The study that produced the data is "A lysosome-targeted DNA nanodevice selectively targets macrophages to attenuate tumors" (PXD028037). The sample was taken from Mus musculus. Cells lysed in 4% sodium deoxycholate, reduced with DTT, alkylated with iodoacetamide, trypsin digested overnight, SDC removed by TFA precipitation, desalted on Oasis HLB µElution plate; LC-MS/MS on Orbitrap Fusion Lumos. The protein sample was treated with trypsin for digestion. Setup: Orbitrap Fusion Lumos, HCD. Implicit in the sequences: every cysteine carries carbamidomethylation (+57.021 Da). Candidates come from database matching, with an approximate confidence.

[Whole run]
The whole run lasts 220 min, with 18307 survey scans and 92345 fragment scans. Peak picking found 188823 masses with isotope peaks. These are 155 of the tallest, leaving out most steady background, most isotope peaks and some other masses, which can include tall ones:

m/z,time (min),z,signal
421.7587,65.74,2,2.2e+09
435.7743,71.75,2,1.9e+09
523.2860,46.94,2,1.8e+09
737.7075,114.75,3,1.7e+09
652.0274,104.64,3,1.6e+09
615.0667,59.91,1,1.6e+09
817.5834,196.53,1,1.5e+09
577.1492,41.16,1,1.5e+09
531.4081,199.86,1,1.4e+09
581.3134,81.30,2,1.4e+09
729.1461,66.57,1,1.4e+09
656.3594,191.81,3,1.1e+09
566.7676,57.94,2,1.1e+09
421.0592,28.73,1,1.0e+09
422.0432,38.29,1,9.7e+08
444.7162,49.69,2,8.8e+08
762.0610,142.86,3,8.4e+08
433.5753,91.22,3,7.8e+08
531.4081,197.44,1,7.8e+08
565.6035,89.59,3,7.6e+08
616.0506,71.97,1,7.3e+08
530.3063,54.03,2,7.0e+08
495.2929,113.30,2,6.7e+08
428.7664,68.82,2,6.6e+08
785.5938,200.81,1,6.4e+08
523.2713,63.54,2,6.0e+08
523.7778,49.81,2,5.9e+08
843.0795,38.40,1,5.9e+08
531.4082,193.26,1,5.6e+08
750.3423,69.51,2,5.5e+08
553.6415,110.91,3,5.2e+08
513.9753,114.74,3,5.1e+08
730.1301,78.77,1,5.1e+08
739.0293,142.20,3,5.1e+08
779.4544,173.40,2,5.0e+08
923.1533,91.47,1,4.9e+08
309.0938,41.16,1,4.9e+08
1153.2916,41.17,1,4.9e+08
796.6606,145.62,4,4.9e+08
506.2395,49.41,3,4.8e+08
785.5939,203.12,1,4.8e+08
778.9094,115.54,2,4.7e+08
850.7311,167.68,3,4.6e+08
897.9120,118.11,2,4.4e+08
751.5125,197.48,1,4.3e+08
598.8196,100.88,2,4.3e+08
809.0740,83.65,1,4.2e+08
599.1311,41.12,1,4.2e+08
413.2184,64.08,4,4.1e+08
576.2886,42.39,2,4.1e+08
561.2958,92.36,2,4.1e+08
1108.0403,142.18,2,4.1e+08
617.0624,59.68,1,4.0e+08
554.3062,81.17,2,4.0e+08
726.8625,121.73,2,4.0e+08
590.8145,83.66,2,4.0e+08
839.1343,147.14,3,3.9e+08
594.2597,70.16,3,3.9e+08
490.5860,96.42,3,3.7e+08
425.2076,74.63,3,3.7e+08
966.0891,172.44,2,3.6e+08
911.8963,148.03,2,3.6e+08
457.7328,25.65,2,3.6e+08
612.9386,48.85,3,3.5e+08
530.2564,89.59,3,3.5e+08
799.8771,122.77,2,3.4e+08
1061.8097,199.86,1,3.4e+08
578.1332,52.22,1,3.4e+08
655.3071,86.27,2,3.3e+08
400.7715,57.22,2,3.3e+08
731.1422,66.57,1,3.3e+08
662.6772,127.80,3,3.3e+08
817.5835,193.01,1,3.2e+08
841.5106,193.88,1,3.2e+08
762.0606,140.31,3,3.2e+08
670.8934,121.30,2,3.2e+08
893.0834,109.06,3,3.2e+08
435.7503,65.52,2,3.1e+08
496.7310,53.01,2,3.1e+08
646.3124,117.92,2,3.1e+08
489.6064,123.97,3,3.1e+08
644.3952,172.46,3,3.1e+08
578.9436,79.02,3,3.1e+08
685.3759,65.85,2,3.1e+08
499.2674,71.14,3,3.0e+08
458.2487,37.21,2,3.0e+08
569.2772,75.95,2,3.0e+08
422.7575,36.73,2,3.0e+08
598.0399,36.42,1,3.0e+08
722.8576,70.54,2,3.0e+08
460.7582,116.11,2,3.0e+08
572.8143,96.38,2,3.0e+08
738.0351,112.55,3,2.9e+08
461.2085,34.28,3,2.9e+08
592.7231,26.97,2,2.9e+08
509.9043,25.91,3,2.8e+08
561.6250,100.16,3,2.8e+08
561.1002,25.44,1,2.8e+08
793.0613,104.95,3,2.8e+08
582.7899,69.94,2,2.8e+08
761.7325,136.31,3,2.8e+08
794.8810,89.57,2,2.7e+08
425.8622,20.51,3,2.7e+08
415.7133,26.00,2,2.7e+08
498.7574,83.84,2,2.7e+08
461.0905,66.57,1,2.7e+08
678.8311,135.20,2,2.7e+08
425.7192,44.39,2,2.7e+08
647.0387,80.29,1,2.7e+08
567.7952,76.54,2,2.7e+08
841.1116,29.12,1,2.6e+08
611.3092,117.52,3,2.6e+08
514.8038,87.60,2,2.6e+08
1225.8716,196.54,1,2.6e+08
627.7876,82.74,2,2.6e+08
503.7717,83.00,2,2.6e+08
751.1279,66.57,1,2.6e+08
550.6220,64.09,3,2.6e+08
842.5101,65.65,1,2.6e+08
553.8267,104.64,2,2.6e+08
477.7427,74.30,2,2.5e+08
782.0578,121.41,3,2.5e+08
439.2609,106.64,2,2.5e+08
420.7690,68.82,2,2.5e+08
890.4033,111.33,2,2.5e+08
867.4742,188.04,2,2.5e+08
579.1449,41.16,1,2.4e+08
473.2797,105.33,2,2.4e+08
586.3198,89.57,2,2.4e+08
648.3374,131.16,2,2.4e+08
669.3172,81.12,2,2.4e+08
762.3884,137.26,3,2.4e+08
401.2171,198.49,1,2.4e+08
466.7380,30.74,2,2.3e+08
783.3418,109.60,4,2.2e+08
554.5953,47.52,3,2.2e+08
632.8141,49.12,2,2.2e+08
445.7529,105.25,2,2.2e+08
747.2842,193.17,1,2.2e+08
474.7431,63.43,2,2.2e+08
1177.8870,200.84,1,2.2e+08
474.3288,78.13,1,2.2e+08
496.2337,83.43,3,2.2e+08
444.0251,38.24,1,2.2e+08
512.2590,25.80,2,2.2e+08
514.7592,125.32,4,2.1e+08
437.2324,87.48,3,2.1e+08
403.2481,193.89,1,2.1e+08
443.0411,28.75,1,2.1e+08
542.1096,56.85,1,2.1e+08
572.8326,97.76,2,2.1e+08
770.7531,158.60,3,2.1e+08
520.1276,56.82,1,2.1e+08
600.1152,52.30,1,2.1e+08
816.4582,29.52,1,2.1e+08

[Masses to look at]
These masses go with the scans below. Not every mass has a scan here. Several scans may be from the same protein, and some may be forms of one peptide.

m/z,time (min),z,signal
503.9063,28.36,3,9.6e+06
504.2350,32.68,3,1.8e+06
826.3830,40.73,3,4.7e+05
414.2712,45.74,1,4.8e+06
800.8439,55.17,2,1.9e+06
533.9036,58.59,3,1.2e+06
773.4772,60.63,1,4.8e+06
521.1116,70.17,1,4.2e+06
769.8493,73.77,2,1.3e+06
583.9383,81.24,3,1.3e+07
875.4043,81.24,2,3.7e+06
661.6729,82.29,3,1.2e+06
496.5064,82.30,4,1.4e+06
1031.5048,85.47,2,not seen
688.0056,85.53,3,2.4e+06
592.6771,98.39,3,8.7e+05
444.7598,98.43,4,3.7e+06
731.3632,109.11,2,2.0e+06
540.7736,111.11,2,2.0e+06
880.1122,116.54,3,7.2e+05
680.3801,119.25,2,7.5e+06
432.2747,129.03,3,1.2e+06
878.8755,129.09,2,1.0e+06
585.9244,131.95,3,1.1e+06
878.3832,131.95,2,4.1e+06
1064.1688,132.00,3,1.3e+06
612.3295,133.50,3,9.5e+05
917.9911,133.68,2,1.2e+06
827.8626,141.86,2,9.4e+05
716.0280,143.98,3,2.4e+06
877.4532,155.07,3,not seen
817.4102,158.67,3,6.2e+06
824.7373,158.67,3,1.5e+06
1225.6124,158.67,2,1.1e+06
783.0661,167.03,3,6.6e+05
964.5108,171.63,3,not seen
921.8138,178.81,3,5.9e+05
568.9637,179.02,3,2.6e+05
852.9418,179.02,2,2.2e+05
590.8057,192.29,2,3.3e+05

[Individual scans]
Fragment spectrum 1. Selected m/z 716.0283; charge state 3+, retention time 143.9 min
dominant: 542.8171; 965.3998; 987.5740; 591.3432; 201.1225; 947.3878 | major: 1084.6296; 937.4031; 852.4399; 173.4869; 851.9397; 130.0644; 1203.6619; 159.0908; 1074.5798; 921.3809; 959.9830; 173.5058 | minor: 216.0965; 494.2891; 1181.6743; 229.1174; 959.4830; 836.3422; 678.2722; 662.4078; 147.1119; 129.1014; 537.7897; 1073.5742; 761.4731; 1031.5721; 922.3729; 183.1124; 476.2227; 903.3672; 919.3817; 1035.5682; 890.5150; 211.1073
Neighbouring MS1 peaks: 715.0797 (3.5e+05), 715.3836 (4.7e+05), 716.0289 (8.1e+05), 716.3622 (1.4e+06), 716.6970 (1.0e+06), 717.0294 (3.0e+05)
Peaks accounted for: y1+ (147.1119), y6+ (662.4078), y7+ (761.4731), y8+ (890.5150), y9+ (987.5740), y9++ (494.2891), y10+ (1084.6296), y10++ (542.8171), y11+ (1181.6743), y11++ (591.3432), y15++ (851.9397), y17++ (959.4830), b2+ (229.1174), b6+ (678.2722), b8+ (965.3998), y1-H2O+ (129.1014), b2-H2O+ (211.1073), b8-H2O+ (947.3878), a2+ (201.1225), a8+ (937.4031), int SQ (216.0965), imm W (159.0908), y15++ 13C (852.4399), y17++ 13C (959.9830)
Potential peptides:
* EVSQPDWTPPPEVTLSLTK + a sodium ion in place of a proton (+21.982 Da) (site open) (90%)
From: Protein disulfide-isomerase A4 (Pdia4, P08003)

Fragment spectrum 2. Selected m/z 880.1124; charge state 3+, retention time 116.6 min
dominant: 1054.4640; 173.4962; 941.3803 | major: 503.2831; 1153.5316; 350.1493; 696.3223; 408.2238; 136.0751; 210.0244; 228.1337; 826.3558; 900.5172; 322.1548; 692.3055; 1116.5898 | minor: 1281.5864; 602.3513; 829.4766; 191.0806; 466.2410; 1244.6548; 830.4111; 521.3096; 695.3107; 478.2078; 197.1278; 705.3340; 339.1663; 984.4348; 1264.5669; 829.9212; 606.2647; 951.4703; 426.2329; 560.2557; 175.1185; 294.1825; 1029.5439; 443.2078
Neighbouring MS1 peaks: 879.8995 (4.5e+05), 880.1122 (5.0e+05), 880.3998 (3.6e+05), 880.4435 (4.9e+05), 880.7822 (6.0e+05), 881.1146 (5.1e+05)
Peaks accounted for: y4+ (503.2831), y5+ (602.3513), y7+ (829.4766), y8+ (900.5172), y9+ (1029.5439), y10+ (1116.5898), y12+ (1244.6548), y16++ (829.9212), b2+ (228.1337), b4+ (426.2329), b4-H2O+ (408.2238), b5-H2O+ (521.3096), int GPSP (339.1663)
Potential peptides:
* INPTIAEGPSPTSEGASEANLVDLQK (90%)
From: Dual specificity mitogen-activated protein kinase kinase 2 (Map2k2, Q63932)

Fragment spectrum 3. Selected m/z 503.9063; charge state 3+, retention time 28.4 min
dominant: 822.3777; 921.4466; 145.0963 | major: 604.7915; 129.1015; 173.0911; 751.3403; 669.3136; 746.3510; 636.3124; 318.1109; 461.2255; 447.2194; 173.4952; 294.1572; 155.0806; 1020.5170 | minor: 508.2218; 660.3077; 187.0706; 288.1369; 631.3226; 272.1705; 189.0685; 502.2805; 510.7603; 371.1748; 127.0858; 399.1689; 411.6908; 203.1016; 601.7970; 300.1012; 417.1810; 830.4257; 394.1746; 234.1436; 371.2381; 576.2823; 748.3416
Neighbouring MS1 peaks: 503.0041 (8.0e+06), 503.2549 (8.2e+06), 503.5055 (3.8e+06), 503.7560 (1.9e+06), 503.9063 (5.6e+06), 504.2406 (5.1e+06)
Peaks accounted for: y2+ (234.1436), y3+ (394.1746), y4+ (508.2218), y5+ (636.3124), y6+ (751.3403), y7+ (822.3777), y7++ (411.6908), y8+ (921.4466), y8++ (461.2255), y9+ (1020.5170), y9++ (510.7603), y10++ (576.2823), y11++ (604.7915), y12++ (669.3136), b2+ (173.0911), y1-H2O+ (129.1015), y12-H2O++ (660.3077), b2-H2O+ (155.0806), a2+ (145.0963), int EG (187.0706), int GM (189.0685), int GMV (288.1369), int EGM-H2O (300.1012), int EGM (318.1109), int EGMV (417.1810)
Potential peptides:
* ATEGMVVADKNCSK (99%)
From: Proteasome subunit beta type-7 (Psmb7, P70195)

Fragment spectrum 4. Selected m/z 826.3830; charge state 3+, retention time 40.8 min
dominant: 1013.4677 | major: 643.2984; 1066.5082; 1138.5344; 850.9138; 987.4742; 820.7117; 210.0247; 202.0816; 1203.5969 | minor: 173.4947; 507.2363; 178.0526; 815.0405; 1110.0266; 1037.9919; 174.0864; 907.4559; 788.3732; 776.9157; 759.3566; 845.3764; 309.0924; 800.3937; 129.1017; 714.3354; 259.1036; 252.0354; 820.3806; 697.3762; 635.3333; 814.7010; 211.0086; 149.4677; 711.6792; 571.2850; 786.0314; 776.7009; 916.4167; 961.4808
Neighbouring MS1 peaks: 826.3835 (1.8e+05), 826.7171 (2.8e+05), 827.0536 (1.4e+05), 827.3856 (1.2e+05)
Peaks accounted for: y5+ (643.2984), y6+ (714.3354), y7+ (845.3764), y8+ (916.4167), y9+ (1013.4677), y9++ (507.2363), y10++ (571.2850), y11++ (635.3333), y14++ (800.3937), y15++ (850.9138), y16++ (907.4559), y17++ (987.4742), y18++ (1037.9919), y19++ (1066.5082), y20++ (1110.0266), y21++ (1138.5344), y21+++ (759.3566), y22+++ (788.3732), b2+ (202.0816), b3+ (259.1036), a2+ (174.0864), precursor-H2O+++ (820.3806), precursor-NH3+++ (820.7117)
Potential peptides:
* NSGSGTCLTSQDKKPAMAPCNPR (99%)
From: Polypeptide N-acetylgalactosaminyltransferase 6 (Galnt6, Q8C7U7)

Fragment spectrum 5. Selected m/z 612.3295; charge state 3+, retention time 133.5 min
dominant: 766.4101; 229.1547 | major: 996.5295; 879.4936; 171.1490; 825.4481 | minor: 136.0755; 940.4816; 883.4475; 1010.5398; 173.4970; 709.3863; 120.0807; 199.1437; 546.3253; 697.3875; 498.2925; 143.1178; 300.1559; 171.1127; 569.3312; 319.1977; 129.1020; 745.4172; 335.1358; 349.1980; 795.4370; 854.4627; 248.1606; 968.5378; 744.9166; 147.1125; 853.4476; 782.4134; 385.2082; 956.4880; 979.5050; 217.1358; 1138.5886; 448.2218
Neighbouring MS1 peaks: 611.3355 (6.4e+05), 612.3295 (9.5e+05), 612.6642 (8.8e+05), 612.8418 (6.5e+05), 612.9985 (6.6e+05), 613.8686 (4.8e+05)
Peaks accounted for: y1+ (147.1125), y2+ (248.1606), y3+ (319.1977), y5+ (546.3253), y6+ (709.3863), y7+ (766.4101), y8+ (879.4936), y9+ (1010.5398), y10+ (1138.5886), b2+ (199.1437), b4+ (385.2082), b5+ (498.2925), b6+ (569.3312), b7+ (697.3875), b8+ (825.4481), b9+ (956.4880), y1-H2O+ (129.1020), a2+ (171.1490), int IG-CO (143.1178), int IG (171.1127), int GEL (300.1559), int GYN (335.1358), int IGYN (448.2218), imm Y (136.0755)
Potential peptides:
* VVGELAQQMIGYNLATK (99%)
From: Succinate--CoA ligase [GDP-forming] subunit beta, mitochondrial (Suclg2, Q9Z2I8)

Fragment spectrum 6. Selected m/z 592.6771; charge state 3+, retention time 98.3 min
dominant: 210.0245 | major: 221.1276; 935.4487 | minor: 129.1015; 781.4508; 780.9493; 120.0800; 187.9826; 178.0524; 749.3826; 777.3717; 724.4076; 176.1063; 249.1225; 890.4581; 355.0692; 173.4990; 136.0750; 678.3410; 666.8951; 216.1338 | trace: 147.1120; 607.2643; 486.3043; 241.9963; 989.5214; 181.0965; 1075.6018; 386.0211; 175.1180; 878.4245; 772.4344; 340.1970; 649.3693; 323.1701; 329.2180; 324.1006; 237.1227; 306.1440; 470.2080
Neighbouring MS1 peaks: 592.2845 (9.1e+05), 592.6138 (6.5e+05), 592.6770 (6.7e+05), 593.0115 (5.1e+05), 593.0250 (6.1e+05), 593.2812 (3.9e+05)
Peaks accounted for: y1+ (147.1120), y4+ (486.3043), y11++ (666.8951), y12++ (724.4076), y13++ (780.9493), b2+ (216.1338), b3+ (329.2180), y1-H2O+ (129.1015), y13-NH3++ (772.4344), imm F (120.0800), y13++ 13C (781.4508)
Potential peptides:
* SKLDFLRPFSVPNKK (90%)
From: Proteasome subunit beta type-7 (Psmb7, P70195)
Likely interfering peptide: FTYCSQVLGLHCYK (3+), giving b2+ (249.1225), y3+ (470.2080), y4+ (607.2643), y6+ (777.3717), y7+ (890.4581), y8+ (989.5214)

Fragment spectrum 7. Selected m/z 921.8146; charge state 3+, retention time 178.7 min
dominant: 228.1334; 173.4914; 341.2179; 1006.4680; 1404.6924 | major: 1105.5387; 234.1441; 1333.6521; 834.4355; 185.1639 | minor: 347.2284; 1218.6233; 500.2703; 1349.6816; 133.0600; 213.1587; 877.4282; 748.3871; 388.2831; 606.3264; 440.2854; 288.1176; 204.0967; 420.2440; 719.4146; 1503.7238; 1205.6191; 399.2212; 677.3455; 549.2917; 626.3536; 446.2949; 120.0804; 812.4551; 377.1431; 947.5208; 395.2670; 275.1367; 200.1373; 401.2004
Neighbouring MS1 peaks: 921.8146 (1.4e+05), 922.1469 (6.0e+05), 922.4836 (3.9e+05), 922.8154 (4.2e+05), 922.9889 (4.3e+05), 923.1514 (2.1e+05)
Peaks accounted for: y2+ (234.1441), y3+ (347.2284), y4+ (446.2949), y5+ (606.3264), y6+ (719.4146), y7+ (834.4355), y8+ (947.5208), y11+ (1205.6191), y13+ (1349.6816), b2+ (213.1587), b5+ (500.2703), b9+ (812.4551), a2+ (185.1639), int SEA (288.1176), int FND (377.1431), int SEAI (401.2004), imm F (120.0804)
Potential peptides:
* LVSEAIAAGIFNDLGSGSNIDLCVISK (90%)
From: Proteasome subunit beta type-7 (Psmb7, P70195)

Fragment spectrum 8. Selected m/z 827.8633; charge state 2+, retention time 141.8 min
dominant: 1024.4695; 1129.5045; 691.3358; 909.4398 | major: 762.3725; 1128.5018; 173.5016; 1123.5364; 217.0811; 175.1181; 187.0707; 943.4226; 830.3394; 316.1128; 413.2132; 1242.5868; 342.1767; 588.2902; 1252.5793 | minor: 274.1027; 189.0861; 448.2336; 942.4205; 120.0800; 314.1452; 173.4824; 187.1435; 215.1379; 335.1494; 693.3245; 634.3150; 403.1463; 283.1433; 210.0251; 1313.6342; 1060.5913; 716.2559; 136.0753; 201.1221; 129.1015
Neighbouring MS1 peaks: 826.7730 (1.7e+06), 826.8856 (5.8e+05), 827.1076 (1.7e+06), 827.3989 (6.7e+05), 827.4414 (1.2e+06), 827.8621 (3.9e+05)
Peaks accounted for: y1+ (175.1181), y2+ (335.1494), y3+ (448.2336), y4+ (634.3150), y5+ (691.3358), y6+ (762.3725), y7+ (909.4398), y8+ (1024.4695), y9+ (1123.5364), y10+ (1252.5793), b2+ (217.0811), b3+ (274.1027), b4+ (403.1463), a2+ (189.0861), int EG (187.0707), int EGE (316.1128), imm F (120.0800)
Potential peptides:
* SEGEEVDFAGWLCR (99%)
From: Dual specificity mitogen-activated protein kinase kinase 2 (Map2k2, Q63932)

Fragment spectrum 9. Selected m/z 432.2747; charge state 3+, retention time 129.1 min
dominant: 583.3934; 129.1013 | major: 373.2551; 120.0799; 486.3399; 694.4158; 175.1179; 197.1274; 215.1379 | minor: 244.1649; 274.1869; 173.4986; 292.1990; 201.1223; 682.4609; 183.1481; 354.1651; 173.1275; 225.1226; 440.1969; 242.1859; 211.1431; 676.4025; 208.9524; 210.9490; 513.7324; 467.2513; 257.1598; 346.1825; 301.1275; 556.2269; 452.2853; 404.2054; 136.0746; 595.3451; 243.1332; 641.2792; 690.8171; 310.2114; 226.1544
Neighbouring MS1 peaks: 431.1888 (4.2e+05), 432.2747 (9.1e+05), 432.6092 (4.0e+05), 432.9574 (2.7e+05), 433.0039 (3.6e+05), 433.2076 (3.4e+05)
Peaks accounted for: y1+ (175.1179), y2+ (274.1869), y3+ (373.2551), y4+ (486.3399), y5+ (583.3934), y5++ (292.1990), y6+ (682.4609), b2+ (243.1332), y2-NH3+ (257.1598), b2-H2O+ (225.1226), b3-H2O+ (354.1651), b4-H2O+ (467.2513), b5-H2O+ (595.3451), b6-H2O+ (694.4158), a2+ (215.1379), int PL-CO (183.1481), int VP (197.1274), int PL (211.1431), int LK (242.1859), int VPL (310.2114)
Potential peptides:
* ELELKVPLVVR (99%)
From: Succinate--CoA ligase [GDP-forming] subunit beta, mitochondrial (Suclg2, Q9Z2I8)

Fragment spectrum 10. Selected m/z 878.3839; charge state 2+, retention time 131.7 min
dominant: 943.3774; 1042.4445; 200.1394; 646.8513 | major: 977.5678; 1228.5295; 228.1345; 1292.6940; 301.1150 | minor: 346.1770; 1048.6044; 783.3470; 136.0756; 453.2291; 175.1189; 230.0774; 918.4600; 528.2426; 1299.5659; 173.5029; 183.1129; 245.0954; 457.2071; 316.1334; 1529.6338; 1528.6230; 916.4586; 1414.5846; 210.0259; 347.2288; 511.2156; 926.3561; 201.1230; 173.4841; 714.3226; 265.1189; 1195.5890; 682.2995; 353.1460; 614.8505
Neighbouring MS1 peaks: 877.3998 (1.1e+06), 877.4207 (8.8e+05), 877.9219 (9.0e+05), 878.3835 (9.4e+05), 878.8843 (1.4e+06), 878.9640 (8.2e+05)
Peaks accounted for: y1+ (175.1189), y3+ (453.2291), y5+ (682.2995), y6+ (783.3470), y7+ (943.3774), y8+ (1042.4445), y9+ (1228.5295), y10+ (1299.5659), y11+ (1414.5846), y12+ (1528.6230), b2+ (228.1345), b4+ (457.2071), b5+ (528.2426), b6+ (714.3226), y7-NH3+ (926.3561), b5-NH3+ (511.2156), a2+ (200.1394), int ND (230.0774), int NDA (301.1150), y12+ 13C (1529.6338)
Potential peptides:
* NINDAWVCTNDMFR (99%)
From: Nuclear transport factor 2 (Nutf2, P61971)
Likely interfering peptide: VTYTPM(+15.99)APGSYLISIK (2+), giving b2+ (201.1230), y3+ (347.2288), y9+ (977.5678), y10+ (1048.6044), y12+ (1292.6940)

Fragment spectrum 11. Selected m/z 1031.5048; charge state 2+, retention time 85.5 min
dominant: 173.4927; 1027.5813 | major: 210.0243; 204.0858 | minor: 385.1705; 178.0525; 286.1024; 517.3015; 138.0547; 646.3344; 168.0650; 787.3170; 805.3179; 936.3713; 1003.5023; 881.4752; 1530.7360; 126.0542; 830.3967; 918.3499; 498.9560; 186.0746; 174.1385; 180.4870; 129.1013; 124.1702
Peaks accounted for: y4+ (517.3015), y5+ (646.3344), y9+ (1027.5813), b8+ (805.3179), b9+ (936.3713), y1-H2O+ (129.1013), b3-H2O+ (286.1024), b4-H2O+ (385.1705), b8-H2O+ (787.3170), b9-H2O+ (918.3499)
Potential peptides:
* DTSVEGSEMVPGKVELQEK (90%)
From: Regulator of chromosome condensation (Rcc1, Q8VE37)

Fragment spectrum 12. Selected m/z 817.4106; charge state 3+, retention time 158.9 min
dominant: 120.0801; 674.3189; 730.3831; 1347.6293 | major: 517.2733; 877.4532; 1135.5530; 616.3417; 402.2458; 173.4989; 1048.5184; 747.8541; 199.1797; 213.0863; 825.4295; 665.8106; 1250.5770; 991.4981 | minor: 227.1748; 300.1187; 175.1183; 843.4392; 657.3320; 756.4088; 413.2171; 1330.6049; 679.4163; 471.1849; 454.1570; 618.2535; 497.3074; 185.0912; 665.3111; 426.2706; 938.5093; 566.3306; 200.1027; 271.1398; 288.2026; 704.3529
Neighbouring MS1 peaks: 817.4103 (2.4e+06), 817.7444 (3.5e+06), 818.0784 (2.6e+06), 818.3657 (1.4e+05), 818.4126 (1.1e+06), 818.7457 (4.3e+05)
Peaks accounted for: y1+ (175.1183), y2+ (288.2026), y3+ (402.2458), y4+ (517.2733), y5+ (616.3417), y6+ (730.3831), y7+ (877.4532), y8+ (991.4981), y9+ (1048.5184), y10+ (1135.5530), y11+ (1250.5770), y12+ (1347.6293), y12++ (674.3189), y13++ (747.8541), b2+ (227.1748), b4+ (426.2706), b5+ (497.3074), b6+ (657.3320), b7+ (756.4088), b8+ (843.4392), y12-NH3+ (1330.6049), y12-H2O++ (665.3111), y12-NH3++ (665.8106), b8-H2O+ (825.4295), b9-H2O+ (938.5093), a2+ (199.1797), int PD-CO (185.0912), int AQ (200.1027), int PD (213.0863), int AQA (271.1398), int PDS (300.1187), int PDSGN (471.1849), int PDSGNF (618.2535), imm F (120.0801)
Potential peptides:
* LIAQACVSIFPDSGNFNVDNIR (99%)
From: T-complex protein 1 subunit theta (Cct8, P42932)

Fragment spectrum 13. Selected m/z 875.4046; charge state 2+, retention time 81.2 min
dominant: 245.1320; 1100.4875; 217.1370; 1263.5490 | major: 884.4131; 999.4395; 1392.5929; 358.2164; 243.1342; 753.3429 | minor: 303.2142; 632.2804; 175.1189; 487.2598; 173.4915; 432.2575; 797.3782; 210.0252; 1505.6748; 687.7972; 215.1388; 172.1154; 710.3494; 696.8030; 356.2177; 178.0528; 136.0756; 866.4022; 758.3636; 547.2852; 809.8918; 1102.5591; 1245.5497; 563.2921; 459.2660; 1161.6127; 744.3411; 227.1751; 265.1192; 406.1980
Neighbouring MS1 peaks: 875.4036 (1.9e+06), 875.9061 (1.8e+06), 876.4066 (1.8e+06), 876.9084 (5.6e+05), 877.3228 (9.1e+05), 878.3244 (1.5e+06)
Peaks accounted for: y1+ (175.1189), y2+ (303.2142), y3+ (432.2575), y4+ (547.2852), y5+ (710.3494), y6+ (797.3782), y7+ (884.4131), y8+ (999.4395), y9+ (1100.4875), y10+ (1263.5490), y10++ (632.2804), y11+ (1392.5929), y11++ (696.8030), y12+ (1505.6748), y12++ (753.3429), y13++ (809.8918), b2+ (245.1320), b3+ (358.2164), b4+ (487.2598), b7+ (866.4022), y10-H2O+ (1245.5497), y11-H2O++ (687.7972), y12-H2O++ (744.3411), a2+ (217.1370), a4+ (459.2660), int LE-CO (215.1388), int LL (227.1751), int LE (243.1342), int YT (265.1192), int LLE (356.2177), int LEY (406.1980), imm Y (136.0756)
Potential peptides:
* MLLEYTDSSYDEKR (99%)
From: Glutathione S-transferase Mu 1 (Gstm1, P10649)

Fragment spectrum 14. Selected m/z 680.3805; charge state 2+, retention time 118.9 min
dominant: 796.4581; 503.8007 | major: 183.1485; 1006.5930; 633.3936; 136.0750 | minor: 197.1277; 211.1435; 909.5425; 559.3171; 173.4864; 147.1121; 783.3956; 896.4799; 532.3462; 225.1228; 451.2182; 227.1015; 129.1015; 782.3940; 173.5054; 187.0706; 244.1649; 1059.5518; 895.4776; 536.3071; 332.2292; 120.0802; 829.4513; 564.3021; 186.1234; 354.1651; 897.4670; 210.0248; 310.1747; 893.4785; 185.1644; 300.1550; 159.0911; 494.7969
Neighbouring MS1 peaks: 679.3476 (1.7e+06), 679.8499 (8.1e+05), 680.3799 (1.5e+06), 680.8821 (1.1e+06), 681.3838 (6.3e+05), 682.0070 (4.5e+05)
Peaks accounted for: y1+ (147.1121), y3+ (332.2292), y5+ (532.3462), y6+ (633.3936), y7+ (796.4581), y8+ (909.5425), y9+ (1006.5930), y9++ (503.8007), b2+ (225.1228), b3+ (354.1651), b4+ (451.2182), b5+ (564.3021), y1-H2O+ (129.1015), y9-H2O++ (494.7969), y10-H2O++ (559.3171), a2+ (197.1277), a5+ (536.3071), int PI-CO (183.1485), int GK (186.1234), int PI (211.1435), int EP (227.1015), imm Y (136.0750)
Potential peptides:
* (-17.03)-QLEPIYTSLGKK (99%)
From: Protein disulfide-isomerase A4 (Pdia4, P08003)

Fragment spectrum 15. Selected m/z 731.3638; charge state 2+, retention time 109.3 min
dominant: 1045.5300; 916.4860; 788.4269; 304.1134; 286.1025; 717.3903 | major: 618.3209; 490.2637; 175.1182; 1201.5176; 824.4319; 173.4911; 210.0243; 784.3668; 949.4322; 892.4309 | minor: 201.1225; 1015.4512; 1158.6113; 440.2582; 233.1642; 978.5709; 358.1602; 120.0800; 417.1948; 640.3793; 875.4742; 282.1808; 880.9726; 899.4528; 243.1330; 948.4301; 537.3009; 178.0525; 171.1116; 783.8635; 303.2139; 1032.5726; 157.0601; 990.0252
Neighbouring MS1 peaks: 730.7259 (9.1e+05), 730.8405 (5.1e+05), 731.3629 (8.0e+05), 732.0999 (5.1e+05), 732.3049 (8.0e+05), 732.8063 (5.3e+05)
Peaks accounted for: y1+ (175.1182), y4+ (490.2637), y5+ (618.3209), y6+ (717.3903), y7+ (788.4269), y8+ (916.4860), y9+ (1045.5300), y10+ (1158.6113), b3+ (304.1134), b4+ (417.1948), y8-NH3+ (899.4528), b2-H2O+ (157.0601), b3-H2O+ (286.1025), int AV (171.1116), int SL (201.1225), int EI (243.1330)
Potential peptides:
* SSEIEQAVQSLDR (99%)
From: Actin-related protein 2/3 complex subunit 5-like protein (Arpc5l, Q9D898)

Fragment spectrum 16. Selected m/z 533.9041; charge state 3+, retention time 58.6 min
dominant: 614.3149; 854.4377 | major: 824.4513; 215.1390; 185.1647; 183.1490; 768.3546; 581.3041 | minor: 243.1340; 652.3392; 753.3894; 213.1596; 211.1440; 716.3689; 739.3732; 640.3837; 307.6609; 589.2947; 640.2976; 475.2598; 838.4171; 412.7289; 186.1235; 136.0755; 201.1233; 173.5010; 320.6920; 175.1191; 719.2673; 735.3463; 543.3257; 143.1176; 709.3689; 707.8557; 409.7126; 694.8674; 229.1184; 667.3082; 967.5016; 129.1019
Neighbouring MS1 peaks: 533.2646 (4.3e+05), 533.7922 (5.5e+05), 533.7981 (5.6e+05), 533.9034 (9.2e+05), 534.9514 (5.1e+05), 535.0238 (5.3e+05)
Peaks accounted for: y5+ (667.3082), y6+ (768.3546), b7+ (719.2673), y1-H2O+ (129.1019), imm Y (136.0755)
Potential peptides:
* MDATANDITNDQYK (60%)
From: Protein disulfide-isomerase A4 (Pdia4, P08003), if the peptide is right
Likely interfering peptide: VLTTAGSYVR (2+), giving y1+ (175.1191), b2+ (213.1596), y5+ (581.3041), y6+ (652.3392), y7+ (753.3894), y8+ (854.4377)

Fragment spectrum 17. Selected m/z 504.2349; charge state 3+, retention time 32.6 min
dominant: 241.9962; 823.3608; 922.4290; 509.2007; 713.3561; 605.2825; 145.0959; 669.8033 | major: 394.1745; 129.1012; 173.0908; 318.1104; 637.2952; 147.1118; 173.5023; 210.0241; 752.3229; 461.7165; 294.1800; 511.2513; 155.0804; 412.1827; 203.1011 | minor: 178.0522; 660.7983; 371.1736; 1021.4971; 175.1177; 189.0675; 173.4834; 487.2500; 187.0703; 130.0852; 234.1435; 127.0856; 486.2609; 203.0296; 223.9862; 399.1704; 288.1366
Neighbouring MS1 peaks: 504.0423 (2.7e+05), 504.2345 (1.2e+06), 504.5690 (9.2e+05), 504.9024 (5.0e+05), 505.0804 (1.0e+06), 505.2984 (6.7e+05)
Relative to scan 3, this peptide measures about 0.99 Da heavier. The peaks in common include scan 3's b2+, y2+ and y3+. Shifted by that mass, divided by the ion's charge: scan 3's y4+ to 509.2007, y5+ to 637.2952, y6+ to 752.3229, y7+ to 823.3608, y7++ to 412.1827.
Peaks accounted for: y1+ (147.1118), y2+ (234.1435), y3+ (394.1745), y4+ (509.2007), y5+ (637.2952), y6+ (752.3229), y7+ (823.3608), y7++ (412.1827), y8+ (922.4290), y8++ (461.7165), y9+ (1021.4971), y9++ (511.2513), y11++ (605.2825), y12++ (669.8033), b2+ (173.0908), y1-H2O+ (129.1012), y1-NH3+ (130.0852), y12-H2O++ (660.7983), b2-H2O+ (155.0804), a2+ (145.0959), int EG (187.0703), int GM (189.0675), int GMV (288.1366), int EGM (318.1104)
Potential peptides:
* ATEGMVVADKN(+0.98)CSK (99%)
From: Proteasome subunit beta type-7 (Psmb7, P70195)

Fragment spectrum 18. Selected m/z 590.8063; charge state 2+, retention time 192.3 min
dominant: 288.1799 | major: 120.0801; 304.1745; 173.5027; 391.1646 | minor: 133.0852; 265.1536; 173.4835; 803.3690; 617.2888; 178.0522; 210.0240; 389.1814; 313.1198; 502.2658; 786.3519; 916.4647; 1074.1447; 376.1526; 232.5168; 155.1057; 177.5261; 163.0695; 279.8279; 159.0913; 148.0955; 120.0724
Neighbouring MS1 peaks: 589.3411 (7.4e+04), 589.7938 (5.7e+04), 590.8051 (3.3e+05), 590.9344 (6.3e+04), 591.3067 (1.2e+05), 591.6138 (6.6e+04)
Peaks accounted for: y2+ (265.1536), b3+ (376.1526), b5+ (617.2888), b6+ (803.3690), b7+ (916.4647), b6-NH3+ (786.3519), int PYQ (389.1814), int PYQL (502.2658), imm F (120.0801), imm W (159.0913)
Potential peptides:
* DPYQLWLFV (99%)
From: Polypeptide N-acetylgalactosaminyltransferase 6 (Galnt6, Q8C7U7)

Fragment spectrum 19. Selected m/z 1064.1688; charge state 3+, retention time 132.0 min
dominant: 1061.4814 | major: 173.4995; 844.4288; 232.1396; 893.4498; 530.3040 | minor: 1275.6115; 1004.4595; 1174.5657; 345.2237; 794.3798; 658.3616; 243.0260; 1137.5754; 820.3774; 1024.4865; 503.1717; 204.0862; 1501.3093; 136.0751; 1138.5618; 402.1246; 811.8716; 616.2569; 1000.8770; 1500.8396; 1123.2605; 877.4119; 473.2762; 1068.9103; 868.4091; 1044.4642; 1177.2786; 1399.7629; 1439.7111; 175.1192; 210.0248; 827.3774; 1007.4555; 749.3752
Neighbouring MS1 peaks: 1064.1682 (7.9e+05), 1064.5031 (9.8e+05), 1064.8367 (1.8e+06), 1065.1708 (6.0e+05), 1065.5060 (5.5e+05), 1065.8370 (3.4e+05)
Peaks accounted for: y1+ (175.1192), y2+ (232.1396), y3+ (345.2237), y5+ (530.3040), y6+ (658.3616), y8+ (844.4288), y9+ (1004.4595), y10+ (1061.4814), y11+ (1174.5657), y12+ (1275.6115), b8+ (794.3798), b9+ (893.4498), b10+ (1024.4865), b11+ (1137.5754), b16++ (820.3774), y10-NH3+ (1044.4642), b10-NH3+ (1007.4555), b17-NH3++ (868.4091), int NDGD (402.1246), imm Y (136.0751)
Potential peptides:
* VASGNDHLVMLTNDGDLYTLGCGEQGQLGR (99%)
From: Regulator of chromosome condensation (Rcc1, Q8VE37)

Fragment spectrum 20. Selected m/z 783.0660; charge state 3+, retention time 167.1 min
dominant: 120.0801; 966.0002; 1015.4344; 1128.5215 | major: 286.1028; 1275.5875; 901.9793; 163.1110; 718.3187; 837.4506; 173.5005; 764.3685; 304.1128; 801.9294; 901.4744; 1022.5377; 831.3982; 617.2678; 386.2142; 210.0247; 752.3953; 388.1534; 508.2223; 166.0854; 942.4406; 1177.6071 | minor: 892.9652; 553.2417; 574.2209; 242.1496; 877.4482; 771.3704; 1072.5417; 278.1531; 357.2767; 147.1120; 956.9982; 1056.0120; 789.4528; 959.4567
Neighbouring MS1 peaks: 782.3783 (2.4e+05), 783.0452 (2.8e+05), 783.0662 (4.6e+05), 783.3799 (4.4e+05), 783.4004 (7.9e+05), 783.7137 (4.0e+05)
Peaks accounted for: y1+ (147.1120), y2+ (278.1531), y7+ (789.4528), y13++ (752.3953), y14++ (801.9294), y15++ (837.4506), y16++ (901.4744), y17++ (966.0002), y18++ (1022.5377), b3+ (304.1128), y16-NH3++ (892.9652), y17-H2O++ (956.9982), b3-H2O+ (286.1028), y16++ 13C (901.9793)
Potential peptides:
* SSEIEQAVQSLDRN(+0.98)GIDLLMK (85%)
From: Actin-related protein 2/3 complex subunit 5-like protein (Arpc5l, Q9D898)

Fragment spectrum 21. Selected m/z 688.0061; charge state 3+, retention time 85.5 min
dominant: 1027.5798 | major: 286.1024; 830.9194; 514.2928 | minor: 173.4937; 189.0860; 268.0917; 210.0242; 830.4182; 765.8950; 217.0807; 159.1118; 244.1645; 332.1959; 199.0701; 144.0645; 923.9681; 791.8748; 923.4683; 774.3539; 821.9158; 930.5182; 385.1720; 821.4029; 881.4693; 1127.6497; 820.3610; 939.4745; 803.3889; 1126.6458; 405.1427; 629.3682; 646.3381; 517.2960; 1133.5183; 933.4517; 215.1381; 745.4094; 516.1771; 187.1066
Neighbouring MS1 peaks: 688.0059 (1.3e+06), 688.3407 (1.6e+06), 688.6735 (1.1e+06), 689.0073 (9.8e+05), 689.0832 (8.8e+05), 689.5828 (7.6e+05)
The same neutral mass as scan 11, in a different charge state and at about the same time. The peaks in common include that scan's y4+, y5+ and y9+.
Peaks accounted for: y4+ (517.2960), y5+ (646.3381), y6+ (745.4094), y8+ (930.5182), y9+ (1027.5798), y9++ (514.2928), y10+ (1126.6458), y14++ (765.8950), y15++ (830.4182), y17++ (923.4683), b2+ (217.0807), b2-H2O+ (199.0701), b3-H2O+ (286.1024), b4-H2O+ (385.1720), a2+ (189.0860), int SV-CO (159.1118), int SV (187.1066), int GSEM (405.1427), y15++ 13C (830.9194), y17++ 13C (923.9681), y10+ 13C (1127.6497)
Potential peptides:
* DTSVEGSEMVPGKVELQEK (99%)
From: Regulator of chromosome condensation (Rcc1, Q8VE37)

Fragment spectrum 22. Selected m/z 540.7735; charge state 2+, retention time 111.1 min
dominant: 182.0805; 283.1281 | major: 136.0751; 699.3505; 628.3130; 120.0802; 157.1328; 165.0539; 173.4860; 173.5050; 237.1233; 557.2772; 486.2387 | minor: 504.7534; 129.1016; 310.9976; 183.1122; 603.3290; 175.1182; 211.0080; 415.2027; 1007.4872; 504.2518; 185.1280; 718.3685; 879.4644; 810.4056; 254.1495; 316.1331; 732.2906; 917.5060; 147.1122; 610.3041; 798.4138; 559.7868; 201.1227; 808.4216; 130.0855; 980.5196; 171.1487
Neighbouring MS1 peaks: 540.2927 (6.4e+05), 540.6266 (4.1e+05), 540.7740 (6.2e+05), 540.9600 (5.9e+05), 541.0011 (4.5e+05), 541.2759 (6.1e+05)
Peaks accounted for: y1+ (182.0805), y2+ (283.1281), b5+ (486.2387), b6+ (557.2772), b7+ (628.3130), b8+ (699.3505), b9+ (798.4138), b7-H2O+ (610.3041), int PSM (316.1331), int PSMV (415.2027), imm Y (136.0751)
Potential peptides:
* APSMVAAAVTY (99%)
From: ATP synthase F(0) complex subunit g, mitochondrial (Atp5mg, Q9CPQ8)

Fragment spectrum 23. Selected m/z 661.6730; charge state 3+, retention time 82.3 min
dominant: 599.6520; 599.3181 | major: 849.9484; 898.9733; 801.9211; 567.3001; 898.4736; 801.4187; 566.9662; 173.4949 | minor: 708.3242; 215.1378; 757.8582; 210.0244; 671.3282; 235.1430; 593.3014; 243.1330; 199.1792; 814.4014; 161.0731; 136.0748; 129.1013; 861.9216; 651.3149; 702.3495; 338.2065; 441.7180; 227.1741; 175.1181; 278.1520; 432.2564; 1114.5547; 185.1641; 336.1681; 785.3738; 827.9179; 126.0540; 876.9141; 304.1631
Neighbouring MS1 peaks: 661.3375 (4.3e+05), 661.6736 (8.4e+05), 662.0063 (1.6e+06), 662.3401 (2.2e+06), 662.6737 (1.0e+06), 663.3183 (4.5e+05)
Peaks accounted for: y1+ (175.1181), y2+ (304.1631), y3+ (432.2564), y9+ (1114.5547), y10++ (593.3014), y12++ (708.3242), y13++ (757.8582), y14++ (814.4014), b2+ (243.1330), y15-H2O++ (861.9216), b3-H2O+ (338.2065), a2+ (215.1378)
Potential peptides:
* EIILVDDASTDEHLKER (99%)
From: Polypeptide N-acetylgalactosaminyltransferase 6 (Galnt6, Q8C7U7)

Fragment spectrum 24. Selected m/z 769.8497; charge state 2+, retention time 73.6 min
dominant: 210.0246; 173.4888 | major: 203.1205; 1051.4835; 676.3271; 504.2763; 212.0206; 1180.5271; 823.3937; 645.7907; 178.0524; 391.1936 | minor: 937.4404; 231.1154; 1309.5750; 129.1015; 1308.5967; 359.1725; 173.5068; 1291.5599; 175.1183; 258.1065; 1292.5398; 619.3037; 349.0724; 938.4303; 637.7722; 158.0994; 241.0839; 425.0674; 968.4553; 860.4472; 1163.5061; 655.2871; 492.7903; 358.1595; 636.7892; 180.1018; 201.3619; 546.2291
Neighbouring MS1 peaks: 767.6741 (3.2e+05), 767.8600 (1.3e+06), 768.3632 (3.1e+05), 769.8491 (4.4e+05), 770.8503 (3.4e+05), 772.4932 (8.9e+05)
Peaks accounted for: y1+ (175.1183), y3+ (391.1936), y4+ (504.2763), y5+ (619.3037), y6+ (676.3271), y7+ (823.3937), y8+ (937.4404), y9+ (1051.4835), y10+ (1180.5271), y11+ (1308.5967), b2+ (231.1154), b3+ (359.1725), y10-NH3+ (1163.5061), y11-NH3+ (1291.5599), y11-H2O++ (645.7907), a2+ (203.1205), int QE (258.1065)
Potential peptides:
* MVQENNFGDISER (99%)
From: Polypeptide N-acetylgalactosaminyltransferase 6 (Galnt6, Q8C7U7)

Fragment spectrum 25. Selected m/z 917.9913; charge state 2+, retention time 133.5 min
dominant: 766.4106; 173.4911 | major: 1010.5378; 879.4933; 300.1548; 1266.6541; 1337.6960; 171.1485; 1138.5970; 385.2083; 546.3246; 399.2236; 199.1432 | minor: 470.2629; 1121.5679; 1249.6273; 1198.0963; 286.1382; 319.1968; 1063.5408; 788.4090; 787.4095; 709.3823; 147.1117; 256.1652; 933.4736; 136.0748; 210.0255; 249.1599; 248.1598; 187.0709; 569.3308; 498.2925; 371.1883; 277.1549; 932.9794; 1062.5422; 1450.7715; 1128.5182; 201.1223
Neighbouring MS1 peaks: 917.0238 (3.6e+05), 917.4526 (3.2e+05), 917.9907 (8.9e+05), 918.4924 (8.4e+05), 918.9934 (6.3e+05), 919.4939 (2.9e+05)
The same neutral mass as scan 5, at another charge and at about the same time. The peaks in common include scan 5's y2+, y3+, y5+, y6+, y7+, y8+, y9+ and y10+.
Peaks accounted for: y1+ (147.1117), y2+ (248.1598), y3+ (319.1968), y5+ (546.3246), y6+ (709.3823), y7+ (766.4106), y8+ (879.4933), y9+ (1010.5378), y10+ (1138.5970), y11+ (1266.6541), y12+ (1337.6960), y13+ (1450.7715), b2+ (199.1432), b3+ (256.1652), b4+ (385.2083), b5+ (498.2925), b6+ (569.3308), y10-NH3+ (1121.5679), y11-NH3+ (1249.6273), a2+ (171.1485), int GE (187.0709), int VGE (286.1382), int GEL (300.1548), int VGEL (399.2236), imm Y (136.0748)
Potential peptides:
* VVGELAQQMIGYNLATK (99%)
From: Succinate--CoA ligase [GDP-forming] subunit beta, mitochondrial (Suclg2, Q9Z2I8)

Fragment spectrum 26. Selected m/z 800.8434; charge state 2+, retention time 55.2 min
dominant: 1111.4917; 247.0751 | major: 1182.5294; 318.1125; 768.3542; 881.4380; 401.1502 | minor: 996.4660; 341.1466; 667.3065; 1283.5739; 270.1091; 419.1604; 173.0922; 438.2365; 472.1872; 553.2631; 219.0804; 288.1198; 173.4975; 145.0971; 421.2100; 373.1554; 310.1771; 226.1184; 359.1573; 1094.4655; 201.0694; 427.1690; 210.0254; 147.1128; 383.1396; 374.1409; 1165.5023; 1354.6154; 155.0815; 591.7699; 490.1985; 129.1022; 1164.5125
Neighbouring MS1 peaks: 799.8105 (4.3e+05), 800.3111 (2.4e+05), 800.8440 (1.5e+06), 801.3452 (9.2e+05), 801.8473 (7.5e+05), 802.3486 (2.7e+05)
Peaks accounted for: y1+ (147.1128), y2+ (310.1771), y3+ (438.2365), y4+ (553.2631), y5+ (667.3065), y6+ (768.3542), y7+ (881.4380), y8+ (996.4660), y9+ (1111.4917), y10+ (1182.5294), y10++ (591.7699), y11+ (1283.5739), y12+ (1354.6154), b2+ (247.0751), b3+ (318.1125), b4+ (419.1604), b5+ (490.1985), y1-H2O+ (129.1022), y3-NH3+ (421.2100), y9-NH3+ (1094.4655), y10-H2O+ (1164.5125), y10-NH3+ (1165.5023), b4-H2O+ (401.1502), b5-H2O+ (472.1872), a2+ (219.0804), int AT-CO (145.0971), int AT-H2O (155.0815), int AT (173.0922), int DAT-H2O (270.1091), int DAT (288.1198), int DATA (359.1573)
Potential peptides:
* MDATAN(+0.98)DITNDQYK (98%)
From: Protein disulfide-isomerase A4 (Pdia4, P08003)

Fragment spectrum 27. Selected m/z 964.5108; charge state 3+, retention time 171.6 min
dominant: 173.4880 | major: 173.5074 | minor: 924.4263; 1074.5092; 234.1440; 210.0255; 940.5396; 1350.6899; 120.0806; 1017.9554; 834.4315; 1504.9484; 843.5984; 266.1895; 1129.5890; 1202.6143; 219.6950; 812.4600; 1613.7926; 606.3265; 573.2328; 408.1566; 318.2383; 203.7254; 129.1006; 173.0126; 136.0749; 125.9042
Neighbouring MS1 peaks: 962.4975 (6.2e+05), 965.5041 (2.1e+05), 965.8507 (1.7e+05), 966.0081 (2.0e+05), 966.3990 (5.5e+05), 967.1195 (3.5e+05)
Relative to scan 7, the neutral mass is about 128.09 Da heavier. Shared peaks include scan 7's y2+, y5+ and y7+. Moved by the same mass: that scan's b9+ to 940.5396 (b10+ here).
Peaks accounted for: y2+ (234.1440), y5+ (606.3265), y7+ (834.4315), b10+ (940.5396), y1-H2O+ (129.1006), imm F (120.0806)
Potential peptides:
* KLVSEAIAAGIFNDLGSGSNIDLCVISK (60%)
From: Proteasome subunit beta type-7 (Psmb7, P70195), if the peptide is right

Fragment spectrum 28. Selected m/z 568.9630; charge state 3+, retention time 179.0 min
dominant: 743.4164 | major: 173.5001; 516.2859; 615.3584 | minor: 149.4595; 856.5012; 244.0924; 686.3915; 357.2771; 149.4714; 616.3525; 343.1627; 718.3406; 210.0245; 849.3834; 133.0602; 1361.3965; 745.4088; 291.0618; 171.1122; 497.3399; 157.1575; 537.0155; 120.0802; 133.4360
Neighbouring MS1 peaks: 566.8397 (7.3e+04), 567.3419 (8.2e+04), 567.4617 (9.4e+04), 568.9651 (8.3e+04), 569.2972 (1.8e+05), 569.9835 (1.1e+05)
Peaks accounted for: y4+ (516.2859), y5+ (615.3584), y6+ (686.3915), y7+ (743.4164), y8+ (856.5012), b2+ (244.0924), b3+ (343.1627), b6+ (718.3406), b7+ (849.3834), int LG (171.1122), imm F (120.0802)
Potential peptides:
* DQVLDFMLGAVNNIR (99%)
From: Polypeptide N-acetylgalactosaminyltransferase 6 (Galnt6, Q8C7U7)

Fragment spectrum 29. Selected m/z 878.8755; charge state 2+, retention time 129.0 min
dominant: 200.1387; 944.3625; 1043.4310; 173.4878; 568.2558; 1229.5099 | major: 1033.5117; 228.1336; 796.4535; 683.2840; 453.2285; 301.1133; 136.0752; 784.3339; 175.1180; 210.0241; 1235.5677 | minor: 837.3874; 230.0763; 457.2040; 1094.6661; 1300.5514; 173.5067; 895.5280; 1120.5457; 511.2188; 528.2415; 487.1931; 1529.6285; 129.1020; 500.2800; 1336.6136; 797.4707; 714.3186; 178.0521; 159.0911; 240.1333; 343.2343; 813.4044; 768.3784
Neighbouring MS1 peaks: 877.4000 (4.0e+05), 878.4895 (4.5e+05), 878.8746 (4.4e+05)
Against scan 10, the neutral mass is about 0.98 Da heavier. The peaks in common include scan 10's b2+, b4+, b5+, b6+, y1+ and y3+. Shifted by that mass: scan 10's y5+ to 683.2840, y6+ to 784.3339, y7+ to 944.3625, y8+ to 1043.4310, y9+ to 1229.5099.
Peaks accounted for: y1+ (175.1180), y3+ (453.2285), y4+ (568.2558), y5+ (683.2840), y6+ (784.3339), y7+ (944.3625), y8+ (1043.4310), y9+ (1229.5099), y10+ (1300.5514), y12+ (1529.6285), b2+ (228.1336), b4+ (457.2040), b5+ (528.2415), b6+ (714.3186), b5-NH3+ (511.2188), a2+ (200.1387), int ND (230.0763), int NDA (301.1133), int NDAW (487.1931), imm W (159.0911)
Potential peptides:
* NINDAWVCTN(+0.98)DMFR (99%)
From: Nuclear transport factor 2 (Nutf2, P61971)

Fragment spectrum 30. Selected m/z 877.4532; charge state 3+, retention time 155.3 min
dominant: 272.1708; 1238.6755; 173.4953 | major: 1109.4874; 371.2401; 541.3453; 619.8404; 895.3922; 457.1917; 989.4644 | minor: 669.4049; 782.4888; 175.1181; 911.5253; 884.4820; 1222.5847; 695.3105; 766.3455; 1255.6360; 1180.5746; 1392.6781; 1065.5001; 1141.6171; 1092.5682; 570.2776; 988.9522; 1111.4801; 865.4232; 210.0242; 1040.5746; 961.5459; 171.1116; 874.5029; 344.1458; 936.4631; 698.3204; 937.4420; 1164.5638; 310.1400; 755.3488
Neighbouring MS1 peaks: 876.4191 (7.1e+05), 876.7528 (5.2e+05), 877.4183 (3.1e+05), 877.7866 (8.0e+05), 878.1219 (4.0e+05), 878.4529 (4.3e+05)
Peaks accounted for: y1+ (175.1181), y2+ (272.1708), y3+ (371.2401), y5+ (541.3453), y6+ (669.4049), y7+ (782.4888), y8+ (911.5253), y9+ (1040.5746), y10+ (1141.6171), y11+ (1238.6755), y11++ (619.8404), b2+ (171.1116), b9+ (865.4232), b10+ (936.4631), b11+ (1065.5001), b12+ (1164.5638), b14+ (1392.6781), int EVD (344.1458), int PTEE (457.1917), int PTEEL (570.2776)
Potential peptides:
* AVPPNNSNAAEVDLPTEELQGLVPR (99%)
From: Coagulation factor XIII A chain (F13a1, Q8BH61)

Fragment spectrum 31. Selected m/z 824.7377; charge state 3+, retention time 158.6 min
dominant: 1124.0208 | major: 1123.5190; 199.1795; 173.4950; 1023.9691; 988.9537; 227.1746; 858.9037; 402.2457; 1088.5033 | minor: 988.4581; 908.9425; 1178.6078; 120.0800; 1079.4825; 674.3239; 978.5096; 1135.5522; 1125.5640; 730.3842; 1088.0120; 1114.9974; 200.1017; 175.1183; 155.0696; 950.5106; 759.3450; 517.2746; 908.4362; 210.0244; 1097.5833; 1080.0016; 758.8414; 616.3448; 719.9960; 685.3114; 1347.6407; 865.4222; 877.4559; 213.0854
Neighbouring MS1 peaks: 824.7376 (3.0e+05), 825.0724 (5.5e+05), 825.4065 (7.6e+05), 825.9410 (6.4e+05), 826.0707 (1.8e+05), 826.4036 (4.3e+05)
Peaks accounted for: -
Potential peptides: no reliable match

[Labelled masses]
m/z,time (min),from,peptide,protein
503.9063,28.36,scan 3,ATEGMVVADKNCSK,Psmb7
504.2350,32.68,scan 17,ATEGMVVADKN(+0.98)CSK,Psmb7
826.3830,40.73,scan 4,NSGSGTCLTSQDKKPAMAPCNPR,Galnt6
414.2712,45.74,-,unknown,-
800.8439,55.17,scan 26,MDATAN(+0.98)DITNDQYK,Pdia4
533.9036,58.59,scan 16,MDATANDITNDQYK (uncertain),"Pdia4, if the peptide is right"
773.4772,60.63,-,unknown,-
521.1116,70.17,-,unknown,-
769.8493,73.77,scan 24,MVQENNFGDISER,Galnt6
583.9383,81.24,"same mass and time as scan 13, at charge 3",MLLEYTDSSYDEKR,Gstm1
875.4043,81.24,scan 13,MLLEYTDSSYDEKR,Gstm1
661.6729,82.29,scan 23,EIILVDDASTDEHLKER,Galnt6
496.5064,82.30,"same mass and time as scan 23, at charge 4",EIILVDDASTDEHLKER,Galnt6
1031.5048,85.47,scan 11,DTSVEGSEMVPGKVELQEK,Rcc1
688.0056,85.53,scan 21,DTSVEGSEMVPGKVELQEK,Rcc1
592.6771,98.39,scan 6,SKLDFLRPFSVPNKK,Psmb7
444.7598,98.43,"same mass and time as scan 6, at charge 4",SKLDFLRPFSVPNKK,Psmb7
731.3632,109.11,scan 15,SSEIEQAVQSLDR,Arpc5l
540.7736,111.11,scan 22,APSMVAAAVTY,Atp5mg
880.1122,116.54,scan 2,INPTIAEGPSPTSEGASEANLVDLQK,Map2k2
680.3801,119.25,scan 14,(-17.03)-QLEPIYTSLGKK,Pdia4
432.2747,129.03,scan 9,ELELKVPLVVR,Suclg2
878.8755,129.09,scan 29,NINDAWVCTN(+0.98)DMFR,Nutf2
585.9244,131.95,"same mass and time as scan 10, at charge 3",NINDAWVCTNDMFR,Nutf2
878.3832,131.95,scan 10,NINDAWVCTNDMFR,Nutf2
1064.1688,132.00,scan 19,VASGNDHLVMLTNDGDLYTLGCGEQGQLGR,Rcc1
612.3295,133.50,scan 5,VVGELAQQMIGYNLATK,Suclg2
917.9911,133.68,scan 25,VVGELAQQMIGYNLATK,Suclg2
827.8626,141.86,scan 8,SEGEEVDFAGWLCR,Map2k2
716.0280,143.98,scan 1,EVSQPDWTPPPEVTLSLTK with a sodium ion in place of a proton (+21.982 Da); the site is not settled,Pdia4
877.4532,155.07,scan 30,AVPPNNSNAAEVDLPTEELQGLVPR,F13a1
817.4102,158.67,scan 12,LIAQACVSIFPDSGNFNVDNIR,Cct8
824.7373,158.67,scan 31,unknown,-
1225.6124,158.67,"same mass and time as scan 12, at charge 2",LIAQACVSIFPDSGNFNVDNIR,Cct8
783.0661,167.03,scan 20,SSEIEQAVQSLDRN(+0.98)GIDLLMK,Arpc5l
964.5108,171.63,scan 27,KLVSEAIAAGIFNDLGSGSNIDLCVISK (uncertain),"Psmb7, if the peptide is right"
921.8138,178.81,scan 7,LVSEAIAAGIFNDLGSGSNIDLCVISK,Psmb7
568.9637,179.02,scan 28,DQVLDFMLGAVNNIR,Galnt6
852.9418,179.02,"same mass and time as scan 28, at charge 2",DQVLDFMLGAVNNIR,Galnt6
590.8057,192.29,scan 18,DPYQLWLFV,Galnt6

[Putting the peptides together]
- Scans 1, 14 and 26: 3 peptides of Protein disulfide-isomerase A4 (Pdia4, P08003). These scans cover residues 159-177, 553-564 and 576-589 of its 638 residues. Scan 16 may belong here too.
- Scans 2 and 8: 2 peptides of Dual specificity mitogen-activated protein kinase kinase 2 (Map2k2, Q63932). These scans cover residues 14-39 and 373-386 of its 401 residues.
- Scans 3, 6, 7 and 17: 3 peptides of Proteasome subunit beta type-7 (Psmb7, P70195). These scans cover residues 63-76 and 197-238 of its 277 residues. Scan 27 may belong here too.
- Scans 4, 18, 23, 24 and 28: 5 peptides of Polypeptide N-acetylgalactosaminyltransferase 6 (Galnt6, Q8C7U7). These scans cover residues 51-65, 211-227, 453-465 and 591-622 of its 622 residues.
- Scans 5, 9 and 25: 2 peptides of Succinate--CoA ligase [GDP-forming] subunit beta, mitochondrial (Suclg2, Q9Z2I8). These scans cover residues 113-129 and 383-393 of its 433 residues.
- Scans 11, 19 and 21: 2 peptides of Regulator of chromosome condensation (Rcc1, Q8VE37). These scans cover residues 102-120 and 177-206 of its 421 residues.
- Scans 15 and 20: 2 peptides of Actin-related protein 2/3 complex subunit 5-like protein (Arpc5l, Q9D898). These scans cover residues 90-110 of its 153 residues.